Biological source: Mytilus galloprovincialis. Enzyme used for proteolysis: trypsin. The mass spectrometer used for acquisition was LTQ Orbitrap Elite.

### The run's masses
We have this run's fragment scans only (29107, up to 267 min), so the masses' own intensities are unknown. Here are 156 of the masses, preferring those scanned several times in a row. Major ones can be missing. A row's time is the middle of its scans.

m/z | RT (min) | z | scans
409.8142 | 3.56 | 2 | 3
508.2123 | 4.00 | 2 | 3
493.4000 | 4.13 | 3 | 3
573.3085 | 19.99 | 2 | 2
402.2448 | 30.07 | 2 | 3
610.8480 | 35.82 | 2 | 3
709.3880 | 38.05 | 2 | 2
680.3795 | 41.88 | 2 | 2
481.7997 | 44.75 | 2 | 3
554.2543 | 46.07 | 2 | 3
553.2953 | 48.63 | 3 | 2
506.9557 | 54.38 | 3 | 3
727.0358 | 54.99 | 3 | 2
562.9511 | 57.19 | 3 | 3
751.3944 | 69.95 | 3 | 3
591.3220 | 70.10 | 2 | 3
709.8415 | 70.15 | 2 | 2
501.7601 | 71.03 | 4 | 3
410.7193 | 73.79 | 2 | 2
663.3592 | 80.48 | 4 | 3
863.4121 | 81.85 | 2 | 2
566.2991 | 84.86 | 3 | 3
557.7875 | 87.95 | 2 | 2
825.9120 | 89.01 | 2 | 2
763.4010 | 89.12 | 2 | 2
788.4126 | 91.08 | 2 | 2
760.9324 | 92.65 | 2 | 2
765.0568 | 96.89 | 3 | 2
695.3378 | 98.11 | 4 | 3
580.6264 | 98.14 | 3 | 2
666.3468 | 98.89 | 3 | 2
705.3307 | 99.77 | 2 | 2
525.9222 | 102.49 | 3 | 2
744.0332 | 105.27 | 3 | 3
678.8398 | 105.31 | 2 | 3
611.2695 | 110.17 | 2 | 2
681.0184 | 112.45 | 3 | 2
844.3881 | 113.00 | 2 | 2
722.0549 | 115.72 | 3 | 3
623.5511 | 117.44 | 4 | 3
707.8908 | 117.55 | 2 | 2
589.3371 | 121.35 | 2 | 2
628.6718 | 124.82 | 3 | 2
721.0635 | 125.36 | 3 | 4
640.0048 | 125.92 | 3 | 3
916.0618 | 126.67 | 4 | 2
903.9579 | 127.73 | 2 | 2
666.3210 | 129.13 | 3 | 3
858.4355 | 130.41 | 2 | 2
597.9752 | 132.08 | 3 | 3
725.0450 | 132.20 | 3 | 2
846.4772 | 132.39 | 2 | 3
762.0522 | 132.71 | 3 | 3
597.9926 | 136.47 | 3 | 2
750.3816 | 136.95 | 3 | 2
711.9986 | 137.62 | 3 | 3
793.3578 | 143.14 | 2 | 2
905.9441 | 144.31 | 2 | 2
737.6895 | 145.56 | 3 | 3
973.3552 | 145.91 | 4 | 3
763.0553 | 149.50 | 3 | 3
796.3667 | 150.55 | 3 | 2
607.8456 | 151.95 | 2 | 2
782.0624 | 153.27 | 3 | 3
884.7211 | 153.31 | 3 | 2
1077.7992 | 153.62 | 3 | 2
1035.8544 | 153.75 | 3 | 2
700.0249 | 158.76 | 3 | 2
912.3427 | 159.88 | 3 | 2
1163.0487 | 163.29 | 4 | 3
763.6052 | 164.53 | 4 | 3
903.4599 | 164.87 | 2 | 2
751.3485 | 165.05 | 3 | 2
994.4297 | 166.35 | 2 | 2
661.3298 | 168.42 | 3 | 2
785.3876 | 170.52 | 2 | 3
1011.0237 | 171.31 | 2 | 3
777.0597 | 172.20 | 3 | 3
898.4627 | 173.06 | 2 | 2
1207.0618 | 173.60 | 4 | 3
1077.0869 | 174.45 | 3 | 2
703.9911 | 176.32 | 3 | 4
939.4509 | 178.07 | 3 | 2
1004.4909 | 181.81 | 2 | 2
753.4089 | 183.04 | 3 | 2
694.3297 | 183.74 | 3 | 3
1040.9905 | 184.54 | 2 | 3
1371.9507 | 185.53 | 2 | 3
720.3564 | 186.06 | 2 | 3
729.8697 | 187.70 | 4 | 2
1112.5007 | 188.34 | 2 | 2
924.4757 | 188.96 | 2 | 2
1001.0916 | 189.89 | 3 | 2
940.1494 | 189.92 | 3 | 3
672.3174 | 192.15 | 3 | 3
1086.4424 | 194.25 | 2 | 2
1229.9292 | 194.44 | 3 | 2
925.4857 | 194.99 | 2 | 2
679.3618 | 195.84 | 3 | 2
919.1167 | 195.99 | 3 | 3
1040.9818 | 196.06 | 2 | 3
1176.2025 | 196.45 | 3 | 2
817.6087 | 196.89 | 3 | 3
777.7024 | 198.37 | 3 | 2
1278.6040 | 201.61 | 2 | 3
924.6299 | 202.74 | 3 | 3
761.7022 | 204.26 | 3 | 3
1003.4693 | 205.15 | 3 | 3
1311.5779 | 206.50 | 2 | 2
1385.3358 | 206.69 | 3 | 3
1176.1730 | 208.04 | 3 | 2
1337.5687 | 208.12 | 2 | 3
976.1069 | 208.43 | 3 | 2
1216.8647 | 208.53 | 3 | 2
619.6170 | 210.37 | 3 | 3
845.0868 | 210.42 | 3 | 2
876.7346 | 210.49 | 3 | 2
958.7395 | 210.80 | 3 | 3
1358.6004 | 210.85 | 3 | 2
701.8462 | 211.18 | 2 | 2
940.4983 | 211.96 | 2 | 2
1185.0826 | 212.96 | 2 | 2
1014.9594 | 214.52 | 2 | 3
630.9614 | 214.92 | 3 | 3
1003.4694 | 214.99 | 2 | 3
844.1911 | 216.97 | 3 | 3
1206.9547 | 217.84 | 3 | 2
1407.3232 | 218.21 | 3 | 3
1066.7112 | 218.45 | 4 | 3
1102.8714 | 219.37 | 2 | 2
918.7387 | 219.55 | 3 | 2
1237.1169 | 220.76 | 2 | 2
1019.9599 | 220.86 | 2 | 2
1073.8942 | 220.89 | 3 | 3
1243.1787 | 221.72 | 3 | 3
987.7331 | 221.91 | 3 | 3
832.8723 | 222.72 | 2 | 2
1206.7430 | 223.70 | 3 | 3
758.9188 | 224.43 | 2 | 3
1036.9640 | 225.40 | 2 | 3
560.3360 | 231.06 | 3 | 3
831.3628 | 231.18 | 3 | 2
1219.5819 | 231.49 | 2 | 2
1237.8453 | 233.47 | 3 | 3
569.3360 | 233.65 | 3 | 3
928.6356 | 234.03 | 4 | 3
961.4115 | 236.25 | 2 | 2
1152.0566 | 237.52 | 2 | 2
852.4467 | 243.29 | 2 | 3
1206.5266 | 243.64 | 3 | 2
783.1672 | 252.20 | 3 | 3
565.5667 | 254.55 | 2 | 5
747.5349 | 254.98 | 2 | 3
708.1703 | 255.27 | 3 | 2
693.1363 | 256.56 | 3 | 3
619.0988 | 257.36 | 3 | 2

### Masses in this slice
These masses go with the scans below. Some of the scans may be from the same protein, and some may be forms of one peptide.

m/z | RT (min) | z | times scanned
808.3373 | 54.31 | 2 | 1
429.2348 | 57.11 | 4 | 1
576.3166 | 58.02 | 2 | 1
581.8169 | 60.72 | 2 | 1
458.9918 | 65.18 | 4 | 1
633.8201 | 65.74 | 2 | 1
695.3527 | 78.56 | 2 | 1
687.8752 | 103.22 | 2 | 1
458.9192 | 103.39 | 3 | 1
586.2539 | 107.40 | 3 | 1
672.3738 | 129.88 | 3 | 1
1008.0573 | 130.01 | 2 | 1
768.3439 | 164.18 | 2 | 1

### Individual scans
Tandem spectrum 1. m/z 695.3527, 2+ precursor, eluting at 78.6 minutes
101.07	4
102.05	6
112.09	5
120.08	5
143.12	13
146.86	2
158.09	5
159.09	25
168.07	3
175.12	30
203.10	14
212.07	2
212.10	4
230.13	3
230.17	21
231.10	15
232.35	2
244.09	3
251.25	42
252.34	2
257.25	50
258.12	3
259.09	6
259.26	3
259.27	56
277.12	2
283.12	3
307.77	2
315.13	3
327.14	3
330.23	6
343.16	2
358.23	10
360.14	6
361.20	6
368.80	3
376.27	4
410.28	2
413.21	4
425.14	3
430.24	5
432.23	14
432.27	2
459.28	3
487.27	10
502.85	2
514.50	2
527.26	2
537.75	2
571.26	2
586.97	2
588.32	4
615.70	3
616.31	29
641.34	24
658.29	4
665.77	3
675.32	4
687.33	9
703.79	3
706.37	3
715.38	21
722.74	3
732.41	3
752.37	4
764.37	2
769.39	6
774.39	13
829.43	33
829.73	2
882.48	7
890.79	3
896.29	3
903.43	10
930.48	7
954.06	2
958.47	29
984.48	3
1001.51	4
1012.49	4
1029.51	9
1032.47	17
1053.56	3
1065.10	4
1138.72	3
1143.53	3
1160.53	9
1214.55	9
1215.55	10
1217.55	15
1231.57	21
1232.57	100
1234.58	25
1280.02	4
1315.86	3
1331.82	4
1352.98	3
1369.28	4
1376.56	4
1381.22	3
Best match: (+229.16)-QEEVNEAWR
Certainty: 0.99
Source protein: Spectrin alpha (MGAL_10B045158, A0A8B6D810)
Peak assignments:
  175.12 y1 +R
  361.20 y2 +W
  432.23 y3 +A
  675.32 y5 +NE
  774.39 y6 +V
  903.43 y7 +E
  1032.47 y8 +E
  358.23 b1 +(+229.16)-Q
  487.27 b2 +E
  616.31 b3 +E
  715.38 b4 +V
  829.43 b5 +N
  958.47 b6 +E
  1029.51 b7 +A
  158.09 y1-NH3
  658.29 y5-NH3
  1012.49 b7-NH3
  330.23 a1
  459.28 a2
  588.32 a3
  930.48 a6
  1001.51 a7
  315.13 internal-NEA
  343.16 internal-EVN
  101.07 imm. Q
  102.05 imm. E
  112.09 imm. R-NH3
  159.09 imm. W
  230.17 tag ion

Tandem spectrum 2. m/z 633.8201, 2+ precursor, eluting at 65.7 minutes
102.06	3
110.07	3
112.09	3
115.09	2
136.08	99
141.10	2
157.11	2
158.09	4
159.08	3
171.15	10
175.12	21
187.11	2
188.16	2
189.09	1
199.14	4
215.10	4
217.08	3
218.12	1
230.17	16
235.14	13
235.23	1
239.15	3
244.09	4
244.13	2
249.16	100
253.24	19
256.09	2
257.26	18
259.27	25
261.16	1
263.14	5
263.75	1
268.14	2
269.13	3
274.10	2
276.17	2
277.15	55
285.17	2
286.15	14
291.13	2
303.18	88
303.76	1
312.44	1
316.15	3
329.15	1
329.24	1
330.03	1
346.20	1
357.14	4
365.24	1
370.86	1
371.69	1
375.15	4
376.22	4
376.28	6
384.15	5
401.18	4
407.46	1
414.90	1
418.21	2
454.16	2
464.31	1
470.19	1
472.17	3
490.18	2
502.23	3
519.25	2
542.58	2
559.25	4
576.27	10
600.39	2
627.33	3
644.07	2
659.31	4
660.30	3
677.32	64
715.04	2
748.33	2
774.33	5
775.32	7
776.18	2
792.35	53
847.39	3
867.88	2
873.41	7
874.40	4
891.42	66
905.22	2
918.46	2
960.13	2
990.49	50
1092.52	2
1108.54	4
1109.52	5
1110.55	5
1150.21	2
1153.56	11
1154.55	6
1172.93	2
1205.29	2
Best match: IYVVDTGTDQR
Certainty: 0.99
Source protein: Selenium-binding protein 1 (MGAL_10B044391, A0A8B6CP85)
Peak assignments:
  175.12 y1 +R
  303.18 y2 +Q
  418.21 y3 +D
  519.25 y4 +T
  576.27 y5 +G
  677.32 y6 +T
  792.35 y7 +D
  891.42 y8 +V
  990.49 y9 +V
  1153.56 y10 +Y
  277.15 b2 +IY
  376.22 b3 +V
  1092.52 b10
  157.11 y1-H2O
  158.09 y1-NH3
  285.17 y2-H2O
  286.15 y2-NH3
  401.18 y3-NH3
  502.23 y4-NH3
  559.25 y5-NH3
  659.31 y6-H2O
  660.30 y6-NH3
  774.33 y7-H2O
  775.32 y7-NH3
  873.41 y8-H2O
  874.40 y8-NH3
  249.16 a2
  159.08 internal-TG
  171.15 internal-VV-CO
  187.11 internal-VD-CO
  189.09 internal-DT-CO
  199.14 internal-VV
  215.10 internal-VD
  217.08 internal-DT
  235.14 internal-YV-CO
  244.09 internal-DQ
  256.09 internal-DTG-H2O
  263.14 internal-YV
  274.10 internal-DTG
  316.15 internal-VDT
  375.15 internal-DTGT
  112.09 imm. R-NH3
  136.08 imm. Y

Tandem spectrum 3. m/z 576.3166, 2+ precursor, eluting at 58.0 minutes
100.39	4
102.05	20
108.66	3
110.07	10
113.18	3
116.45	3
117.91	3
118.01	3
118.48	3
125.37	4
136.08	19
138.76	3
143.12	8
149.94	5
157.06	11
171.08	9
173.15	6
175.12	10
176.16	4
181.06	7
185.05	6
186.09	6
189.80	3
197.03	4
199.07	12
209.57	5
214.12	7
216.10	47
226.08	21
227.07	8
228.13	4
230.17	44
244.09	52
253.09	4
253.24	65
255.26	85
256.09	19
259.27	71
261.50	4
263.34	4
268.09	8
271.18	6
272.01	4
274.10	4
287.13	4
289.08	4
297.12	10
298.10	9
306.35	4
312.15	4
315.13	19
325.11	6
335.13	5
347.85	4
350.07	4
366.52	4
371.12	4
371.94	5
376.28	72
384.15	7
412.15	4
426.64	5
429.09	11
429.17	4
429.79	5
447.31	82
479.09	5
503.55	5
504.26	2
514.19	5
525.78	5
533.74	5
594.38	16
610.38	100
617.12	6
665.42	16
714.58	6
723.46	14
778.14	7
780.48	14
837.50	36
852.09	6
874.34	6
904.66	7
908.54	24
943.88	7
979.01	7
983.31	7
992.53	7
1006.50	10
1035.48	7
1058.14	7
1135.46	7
Best match: NEAGGIYAK(+229.16)
Certainty: 0.99
Source protein: Chitin-binding type-4 domain-containing protein (AM593_03898, A0A3R5SNF3)
Peak assignments:
  376.28 y1 +K(+229.16)
  447.31 y2 +A
  610.38 y3 +Y
  723.46 y4 +I
  780.48 y5 +G
  837.50 y6 +G
  908.54 y7 +A
  244.09 b2 +NE
  315.13 b3 +A
  429.17 b5 +GG
  226.08 b2-H2O
  227.07 b2-NH3
  297.12 b3-H2O
  298.10 b3-NH3
  412.15 b5-NH3
  216.10 a2
  287.13 a3
  186.09 internal-AGG
  228.13 internal-GGI
  102.05 imm. E
  136.08 imm. Y
  230.17 tag ion

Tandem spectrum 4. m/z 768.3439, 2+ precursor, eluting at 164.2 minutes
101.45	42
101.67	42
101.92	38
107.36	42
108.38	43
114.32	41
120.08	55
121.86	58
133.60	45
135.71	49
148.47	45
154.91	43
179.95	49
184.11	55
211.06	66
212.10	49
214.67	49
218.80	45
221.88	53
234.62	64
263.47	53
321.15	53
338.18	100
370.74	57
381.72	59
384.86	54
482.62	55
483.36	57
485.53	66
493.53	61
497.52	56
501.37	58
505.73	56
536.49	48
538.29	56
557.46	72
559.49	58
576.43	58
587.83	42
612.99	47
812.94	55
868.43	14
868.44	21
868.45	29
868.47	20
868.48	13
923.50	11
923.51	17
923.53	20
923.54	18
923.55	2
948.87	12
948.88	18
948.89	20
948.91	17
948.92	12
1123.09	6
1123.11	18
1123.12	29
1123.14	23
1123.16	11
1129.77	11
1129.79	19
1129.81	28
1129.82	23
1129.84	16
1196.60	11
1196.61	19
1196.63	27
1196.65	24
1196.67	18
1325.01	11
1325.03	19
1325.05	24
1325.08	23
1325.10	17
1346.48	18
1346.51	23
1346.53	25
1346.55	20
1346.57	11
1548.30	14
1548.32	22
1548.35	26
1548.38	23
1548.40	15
Best match: none found

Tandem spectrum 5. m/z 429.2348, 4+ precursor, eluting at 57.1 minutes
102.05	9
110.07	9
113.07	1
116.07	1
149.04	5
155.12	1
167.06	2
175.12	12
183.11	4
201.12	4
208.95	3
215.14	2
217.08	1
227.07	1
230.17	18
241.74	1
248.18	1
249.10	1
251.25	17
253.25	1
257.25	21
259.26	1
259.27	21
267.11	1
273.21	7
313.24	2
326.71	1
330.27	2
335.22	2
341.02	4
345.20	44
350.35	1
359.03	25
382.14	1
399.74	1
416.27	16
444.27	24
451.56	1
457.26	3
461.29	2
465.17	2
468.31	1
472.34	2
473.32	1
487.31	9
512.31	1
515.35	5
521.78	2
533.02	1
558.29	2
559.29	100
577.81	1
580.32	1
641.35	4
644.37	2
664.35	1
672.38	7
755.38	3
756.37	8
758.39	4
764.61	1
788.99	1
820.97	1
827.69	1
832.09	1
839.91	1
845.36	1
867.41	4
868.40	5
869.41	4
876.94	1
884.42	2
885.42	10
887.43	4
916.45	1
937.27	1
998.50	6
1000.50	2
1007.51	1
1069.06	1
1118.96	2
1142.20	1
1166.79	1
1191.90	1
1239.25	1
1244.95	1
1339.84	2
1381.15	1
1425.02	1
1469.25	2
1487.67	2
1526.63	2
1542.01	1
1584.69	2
Best match: (+229.16)-DVDLEDEHK(+229.16)R
Certainty: 0.99
Source protein: Spectrin alpha (MGAL_10B045158, A0A8B6D810)
Peak assignments:
  175.12 y1 +R
  335.22 y3²⁺ +HK(+229.16)
  399.74 y4²⁺ +E
  457.26 y5²⁺ +D
  521.78 y6²⁺ +E
  345.20 b1 +(+229.16)-D
  444.27 b2 +V
  559.29 b3 +D
  672.38 b4 +L
  916.45 b6 +ED
  515.35 y2-NH3
  326.71 y3-NH3²⁺
  416.27 a2
  249.10 internal-EH-H2O
  267.11 internal-EH
  382.14 internal-DEH
  102.05 imm. E
  110.07 imm. H
  230.17 tag ion

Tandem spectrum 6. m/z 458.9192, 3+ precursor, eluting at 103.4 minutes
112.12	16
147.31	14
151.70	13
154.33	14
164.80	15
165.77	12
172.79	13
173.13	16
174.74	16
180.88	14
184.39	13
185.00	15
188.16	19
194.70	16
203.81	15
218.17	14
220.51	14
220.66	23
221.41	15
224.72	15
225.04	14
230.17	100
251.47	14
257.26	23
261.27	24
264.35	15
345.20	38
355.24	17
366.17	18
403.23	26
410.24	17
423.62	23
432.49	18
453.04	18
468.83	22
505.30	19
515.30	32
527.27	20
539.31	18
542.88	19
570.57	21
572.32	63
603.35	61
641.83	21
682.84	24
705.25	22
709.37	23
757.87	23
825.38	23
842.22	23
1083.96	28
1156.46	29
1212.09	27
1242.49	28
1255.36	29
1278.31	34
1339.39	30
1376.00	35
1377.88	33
Best match: (+229.16)-DVAGAESLVER
Certainty: 0.98
Source protein: Spectrin alpha (MGAL_10B045158, A0A8B6D810)
Peak assignments:
  403.23 y3 +VER
  603.35 y5 +SL
  345.20 b1 +(+229.16)-D
  515.30 b3 +VA
  572.32 b4 +G
  230.17 tag ion

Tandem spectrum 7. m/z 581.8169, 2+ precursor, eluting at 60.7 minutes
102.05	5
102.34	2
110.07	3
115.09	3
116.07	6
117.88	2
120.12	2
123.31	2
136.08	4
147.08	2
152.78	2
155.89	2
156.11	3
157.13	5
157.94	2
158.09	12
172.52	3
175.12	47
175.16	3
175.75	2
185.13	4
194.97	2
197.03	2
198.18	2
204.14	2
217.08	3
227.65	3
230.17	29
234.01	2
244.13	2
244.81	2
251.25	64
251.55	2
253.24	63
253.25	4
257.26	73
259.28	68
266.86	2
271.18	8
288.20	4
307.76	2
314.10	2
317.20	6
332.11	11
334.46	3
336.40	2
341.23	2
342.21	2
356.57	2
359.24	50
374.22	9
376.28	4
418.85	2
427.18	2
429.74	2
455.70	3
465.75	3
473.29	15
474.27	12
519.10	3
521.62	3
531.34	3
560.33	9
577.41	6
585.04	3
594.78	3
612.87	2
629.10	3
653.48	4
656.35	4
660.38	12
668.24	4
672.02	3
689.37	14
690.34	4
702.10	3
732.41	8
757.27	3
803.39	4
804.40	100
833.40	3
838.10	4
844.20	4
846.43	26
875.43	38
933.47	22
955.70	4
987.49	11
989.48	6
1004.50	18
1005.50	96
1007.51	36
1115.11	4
Best match: (+229.16)-SGVSEDALR
Certainty: 0.99
Source protein: Spectrin alpha (MGAL_10B045158, A0A8B6D810)
Peak assignments:
  175.12 y1 +R
  288.20 y2 +L
  359.24 y3 +A
  474.27 y4 +D
  690.34 y6 +SE
  846.43 y8 +GV
  317.20 b1 +(+229.16)-S
  374.22 b2 +G
  473.29 b3 +V
  560.33 b4 +S
  689.37 b5 +E
  804.40 b6 +D
  875.43 b7 +A
  158.09 y1-NH3
  271.18 y2-NH3
  341.23 y3-H2O
  342.21 y3-NH3
  244.13 internal-GVS
  314.10 internal-SED-H2O
  332.11 internal-SED
  102.05 imm. E
  230.17 tag ion

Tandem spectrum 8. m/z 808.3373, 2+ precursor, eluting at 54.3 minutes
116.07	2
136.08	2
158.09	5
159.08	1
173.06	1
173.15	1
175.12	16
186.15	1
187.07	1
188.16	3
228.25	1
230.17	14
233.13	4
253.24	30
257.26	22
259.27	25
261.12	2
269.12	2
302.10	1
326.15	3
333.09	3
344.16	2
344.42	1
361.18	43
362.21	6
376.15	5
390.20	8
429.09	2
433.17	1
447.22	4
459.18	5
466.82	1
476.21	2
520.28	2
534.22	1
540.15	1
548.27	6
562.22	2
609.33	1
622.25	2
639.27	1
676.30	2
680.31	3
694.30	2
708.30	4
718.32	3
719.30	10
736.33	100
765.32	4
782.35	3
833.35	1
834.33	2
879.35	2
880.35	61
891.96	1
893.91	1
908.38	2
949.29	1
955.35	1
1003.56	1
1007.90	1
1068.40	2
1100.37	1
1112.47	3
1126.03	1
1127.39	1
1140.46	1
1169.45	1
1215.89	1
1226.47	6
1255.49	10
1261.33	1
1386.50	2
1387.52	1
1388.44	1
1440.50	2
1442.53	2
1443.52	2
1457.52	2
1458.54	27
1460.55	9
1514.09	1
Best match: (+229.16)-C(+57.02)GTC(+57.02)GDPYDGER
Certainty: 0.99
Source protein: Chitin-binding type-4 domain-containing protein (AM593_03898, A0A3R5SNF3)
Peak assignments:
  175.12 y1 +R
  361.18 y3 +GE
  476.21 y4 +D
  639.27 y5 +Y
  736.33 y6 +P
  908.38 y8 +GD
  1068.40 y9 +C(+57.02)
  1169.45 y10 +T
  1226.47 y11 +G
  390.20 b1 +(+229.16)-C(+57.02)
  447.22 b2 +G
  548.27 b3 +T
  708.30 b4 +C(+57.02)
  765.32 b5 +G
  880.35 b6 +D
  1140.46 b8 +PY
  1255.49 b9 +D
  158.09 y1-NH3
  344.16 y3-NH3
  459.18 y4-NH3
  622.25 y5-NH3
  718.32 y6-H2O
  719.30 y6-NH3
  833.35 y7-H2O
  834.33 y7-NH3
  362.21 a1
  520.28 a3
  680.31 a4
  1112.47 a8
  159.08 internal-GT
  173.06 internal-GD
  187.07 internal-GE
  233.13 internal-PY-CO
  261.12 internal-PY
  302.10 internal-DGE
  333.09 internal-C(+57.02)GD
  376.15 internal-DPY
  433.17 internal-GDPY
  562.22 internal-PYDGE
  136.08 imm. Y
  230.17 tag ion

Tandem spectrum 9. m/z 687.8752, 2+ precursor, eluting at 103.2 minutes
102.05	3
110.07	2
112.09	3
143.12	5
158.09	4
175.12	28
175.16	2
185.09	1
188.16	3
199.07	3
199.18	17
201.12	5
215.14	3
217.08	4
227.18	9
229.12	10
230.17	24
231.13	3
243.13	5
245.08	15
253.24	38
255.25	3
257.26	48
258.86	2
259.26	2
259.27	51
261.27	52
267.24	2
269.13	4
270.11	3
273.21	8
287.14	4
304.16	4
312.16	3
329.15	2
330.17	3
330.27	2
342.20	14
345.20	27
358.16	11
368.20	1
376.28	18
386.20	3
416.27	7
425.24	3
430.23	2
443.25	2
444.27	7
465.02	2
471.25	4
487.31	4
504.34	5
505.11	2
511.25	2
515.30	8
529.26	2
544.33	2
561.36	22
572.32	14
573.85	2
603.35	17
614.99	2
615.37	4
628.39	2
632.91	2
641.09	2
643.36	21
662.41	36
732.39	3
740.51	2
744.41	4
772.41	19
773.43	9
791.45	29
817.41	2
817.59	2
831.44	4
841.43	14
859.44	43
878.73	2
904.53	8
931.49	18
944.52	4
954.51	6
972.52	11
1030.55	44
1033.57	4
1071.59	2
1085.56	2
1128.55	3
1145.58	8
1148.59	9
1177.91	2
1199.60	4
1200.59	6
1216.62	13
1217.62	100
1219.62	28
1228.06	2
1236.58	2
Same neutral mass as scan 6, at another charge and at about the same time. Recurring here: scan 6's b1, b3, b4 and y5.
Best match: (+229.16)-DVAGAESLVER
Certainty: 0.99
Source protein: Spectrin alpha (MGAL_10B045158, A0A8B6D810)
Peak assignments:
  175.12 y1 +R
  304.16 y2 +E
  603.35 y5 +SLV
  732.39 y6 +E
  931.49 y9 +AGA
  1030.55 y10 +V
  345.20 b1 +(+229.16)-D
  444.27 b2 +V
  515.30 b3 +A
  572.32 b4 +G
  643.36 b5 +A
  772.41 b6 +E
  859.44 b7 +S
  972.52 b8 +L
  1071.59 b9 +V
  158.09 y1-NH3
  287.14 y2-NH3
  386.20 y3-NH3
  841.43 b7-H2O
  954.51 b8-H2O
  416.27 a2
  487.31 a3
  544.33 a4
  615.37 a5
  744.41 a6
  831.44 a7
  944.52 a8
  312.16 internal-ESL-H2O
  329.15 internal-AGAE
  330.17 internal-ESL
  342.20 internal-LVE
  102.05 imm. E
  112.09 imm. R-NH3
  230.17 tag ion

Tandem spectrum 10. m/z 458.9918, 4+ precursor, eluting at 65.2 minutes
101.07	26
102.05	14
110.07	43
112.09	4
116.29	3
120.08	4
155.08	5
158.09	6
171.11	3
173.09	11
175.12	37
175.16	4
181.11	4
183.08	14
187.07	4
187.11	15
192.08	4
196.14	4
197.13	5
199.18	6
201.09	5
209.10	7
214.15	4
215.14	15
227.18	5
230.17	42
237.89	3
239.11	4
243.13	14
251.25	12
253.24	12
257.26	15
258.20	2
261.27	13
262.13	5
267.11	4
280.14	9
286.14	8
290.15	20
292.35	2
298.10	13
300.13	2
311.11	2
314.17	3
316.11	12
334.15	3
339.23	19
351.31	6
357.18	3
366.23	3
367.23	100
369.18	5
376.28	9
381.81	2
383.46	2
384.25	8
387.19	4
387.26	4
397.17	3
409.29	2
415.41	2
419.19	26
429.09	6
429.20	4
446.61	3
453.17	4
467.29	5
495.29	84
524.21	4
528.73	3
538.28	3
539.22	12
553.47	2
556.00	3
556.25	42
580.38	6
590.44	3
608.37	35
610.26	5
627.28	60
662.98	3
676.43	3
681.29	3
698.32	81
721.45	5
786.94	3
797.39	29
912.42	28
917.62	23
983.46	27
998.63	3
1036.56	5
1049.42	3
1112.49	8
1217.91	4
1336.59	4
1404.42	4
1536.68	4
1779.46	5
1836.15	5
Best match: (+229.16)-HQLLEADVAAHEDR
Certainty: 0.99
Source protein: Spectrin alpha (MGAL_10B045158, A0A8B6D810)
Peak assignments:
  175.12 y1 +R
  290.15 y2 +D
  419.19 y3 +E
  556.25 y4 +H
  627.28 y5 +A
  698.32 y6 +A
  797.39 y7 +V
  912.42 y8 +D
  983.46 y9 +A
  1112.49 y10 +E
  367.23 b1 +(+229.16)-H
  495.29 b2 +Q
  608.37 b3 +L
  721.45 b4 +L
  1036.56 b7 +EAD
  158.09 y1-NH3
  539.22 y4-NH3
  610.26 y5-NH3
  681.29 y6-NH3
  339.23 a1
  467.29 a2
  580.38 a3
  171.11 internal-VA
  173.09 internal-EA-CO
  181.11 internal-AH-CO
  183.08 internal-EA-H2O
  187.07 internal-AD
  199.18 internal-LL-CO
  201.09 internal-EA
  209.10 internal-AH
  215.14 internal-LE-CO
  227.18 internal-LL
  239.11 internal-HE-CO
  243.13 internal-LE
  267.11 internal-HE
  280.14 internal-AAH
  286.14 internal-ADV
  298.10 internal-EAD-H2O
  314.17 internal-LEA
  316.11 internal-EAD
  357.18 internal-ADVA
  429.20 internal-LEAD
  453.17 internal-AHED
  101.07 imm. Q
  102.05 imm. E
  110.07 imm. H
  112.09 imm. R-NH3
  230.17 tag ion

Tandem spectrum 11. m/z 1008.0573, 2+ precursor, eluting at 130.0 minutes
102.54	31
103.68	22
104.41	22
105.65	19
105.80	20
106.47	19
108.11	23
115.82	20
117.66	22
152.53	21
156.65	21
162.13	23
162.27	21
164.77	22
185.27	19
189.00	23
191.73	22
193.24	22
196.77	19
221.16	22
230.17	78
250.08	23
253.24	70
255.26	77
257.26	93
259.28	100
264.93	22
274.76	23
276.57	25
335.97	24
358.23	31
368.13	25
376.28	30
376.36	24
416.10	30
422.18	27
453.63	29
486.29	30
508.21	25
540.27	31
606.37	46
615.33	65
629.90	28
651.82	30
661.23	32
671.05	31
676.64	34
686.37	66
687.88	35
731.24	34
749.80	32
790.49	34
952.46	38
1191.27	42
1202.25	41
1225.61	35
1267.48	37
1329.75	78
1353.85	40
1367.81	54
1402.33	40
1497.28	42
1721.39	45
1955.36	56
Best match: (+229.16)-QQEAPVIDDLATEK(+229.16)
Certainty: 0.99
Source protein: Spectrin alpha (MGAL_10B045158, A0A8B6D810)
Peak assignments:
  376.28 y1 +K(+229.16)
  606.37 y3 +TE
  790.49 y5 +LA
  1329.75 y10
  358.23 b1 +(+229.16)-Q
  486.29 b2 +Q
  615.33 b3 +E
  686.37 b4 +A
  1225.61 b9
  230.17 tag ion

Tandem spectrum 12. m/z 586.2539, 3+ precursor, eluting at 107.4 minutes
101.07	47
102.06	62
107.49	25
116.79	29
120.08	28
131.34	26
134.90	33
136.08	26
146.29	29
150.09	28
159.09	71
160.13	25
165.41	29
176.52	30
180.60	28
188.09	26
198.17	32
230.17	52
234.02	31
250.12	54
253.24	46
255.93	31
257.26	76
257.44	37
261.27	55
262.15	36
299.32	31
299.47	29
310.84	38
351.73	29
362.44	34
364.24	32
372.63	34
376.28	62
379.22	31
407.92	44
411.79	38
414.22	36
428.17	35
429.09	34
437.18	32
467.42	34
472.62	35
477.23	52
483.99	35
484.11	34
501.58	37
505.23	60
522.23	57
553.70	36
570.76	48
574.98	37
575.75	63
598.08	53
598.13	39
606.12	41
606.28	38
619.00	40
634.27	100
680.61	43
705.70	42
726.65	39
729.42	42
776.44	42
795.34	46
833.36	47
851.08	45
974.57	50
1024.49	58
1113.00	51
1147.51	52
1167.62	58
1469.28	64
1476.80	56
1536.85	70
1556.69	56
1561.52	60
Best match: (+229.16)-DC(+57.02)EQAESWMESR
Certainty: 0.99
Source protein: Spectrin alpha (MGAL_10B045158, A0A8B6D810)
Peak assignments:
  262.15 y2 +SR
  522.23 y4 +ME
  795.34 y6 +SW
  505.23 b2 +(+229.16)-DC(+57.02)
  634.27 b3 +E
  833.36 b5 +QA
  477.23 a2
  606.28 a3
  101.07 imm. Q
  102.06 imm. E
  159.09 imm. W
  230.17 tag ion

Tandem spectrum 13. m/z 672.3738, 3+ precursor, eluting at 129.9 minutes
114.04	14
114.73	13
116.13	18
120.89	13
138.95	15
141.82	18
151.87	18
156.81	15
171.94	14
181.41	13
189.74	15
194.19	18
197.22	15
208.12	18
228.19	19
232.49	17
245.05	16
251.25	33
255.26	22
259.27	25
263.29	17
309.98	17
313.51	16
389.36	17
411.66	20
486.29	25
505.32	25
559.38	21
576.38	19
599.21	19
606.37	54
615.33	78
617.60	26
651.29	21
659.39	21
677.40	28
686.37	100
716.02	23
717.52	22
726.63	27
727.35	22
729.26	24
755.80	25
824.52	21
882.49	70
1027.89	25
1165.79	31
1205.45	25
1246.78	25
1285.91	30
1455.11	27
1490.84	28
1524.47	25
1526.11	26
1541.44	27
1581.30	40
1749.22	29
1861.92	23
Same neutral mass as scan 11, at another charge and at about the same time. Shared peaks include that scan's b2, b3, b4 and y3.
Best match: (+229.16)-QQEAPVIDDLATEK(+229.16)
Certainty: 0.99
Source protein: Spectrin alpha (MGAL_10B045158, A0A8B6D810)
Peak assignments:
  505.32 y2 +EK(+229.16)
  606.37 y3 +T
  677.40 y4 +A
  486.29 b2 +(+229.16)-QQ
  615.33 b3 +E
  686.37 b4 +A
  882.49 b6 +PV
  659.39 y4-H2O

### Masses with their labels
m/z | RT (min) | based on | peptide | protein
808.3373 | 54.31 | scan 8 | (+229.16)-C(+57.02)GTC(+57.02)GDPYDGER | Chitin-binding type-4 domain-containing protein (A0A3R5SNF3)
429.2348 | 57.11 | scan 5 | (+229.16)-DVDLEDEHK(+229.16)R | Spectrin alpha (A0A8B6D810)
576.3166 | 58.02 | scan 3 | NEAGGIYAK(+229.16) | Chitin-binding type-4 domain-containing protein (A0A3R5SNF3)
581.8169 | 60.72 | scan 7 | (+229.16)-SGVSEDALR | Spectrin alpha (A0A8B6D810)
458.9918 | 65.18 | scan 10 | (+229.16)-HQLLEADVAAHEDR | Spectrin alpha (A0A8B6D810)
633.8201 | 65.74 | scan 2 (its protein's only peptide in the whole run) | IYVVDTGTDQR | Selenium-binding protein 1 (A0A8B6CP85) (rests on one peptide)
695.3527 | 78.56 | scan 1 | (+229.16)-QEEVNEAWR | Spectrin alpha (A0A8B6D810)
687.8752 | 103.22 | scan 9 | (+229.16)-DVAGAESLVER | Spectrin alpha (A0A8B6D810)
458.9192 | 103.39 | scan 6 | (+229.16)-DVAGAESLVER | Spectrin alpha (A0A8B6D810)
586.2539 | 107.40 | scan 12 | (+229.16)-DC(+57.02)EQAESWMESR | Spectrin alpha (A0A8B6D810)
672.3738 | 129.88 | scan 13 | (+229.16)-QQEAPVIDDLATEK(+229.16) | Spectrin alpha (A0A8B6D810)
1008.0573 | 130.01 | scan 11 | (+229.16)-QQEAPVIDDLATEK(+229.16) | Spectrin alpha (A0A8B6D810)
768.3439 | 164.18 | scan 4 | unknown | -

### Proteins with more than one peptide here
- Scans 1, 5, 6, 7, 9, 10, 11, 12 and 13: 7 peptides of Spectrin alpha (MGAL_10B045158, A0A8B6D810). These scans cover residues 233-241, 395-405, 973-986, 1412-1423, 1657-1670, 2147-2156 and 2269-2277 of its 2423 residues.
- Scans 3 and 8: 2 peptides of Chitin-binding type-4 domain-containing protein (AM593_03898, A0A3R5SNF3). These scans cover residues 16-27 and 29-37 of its 311 residues.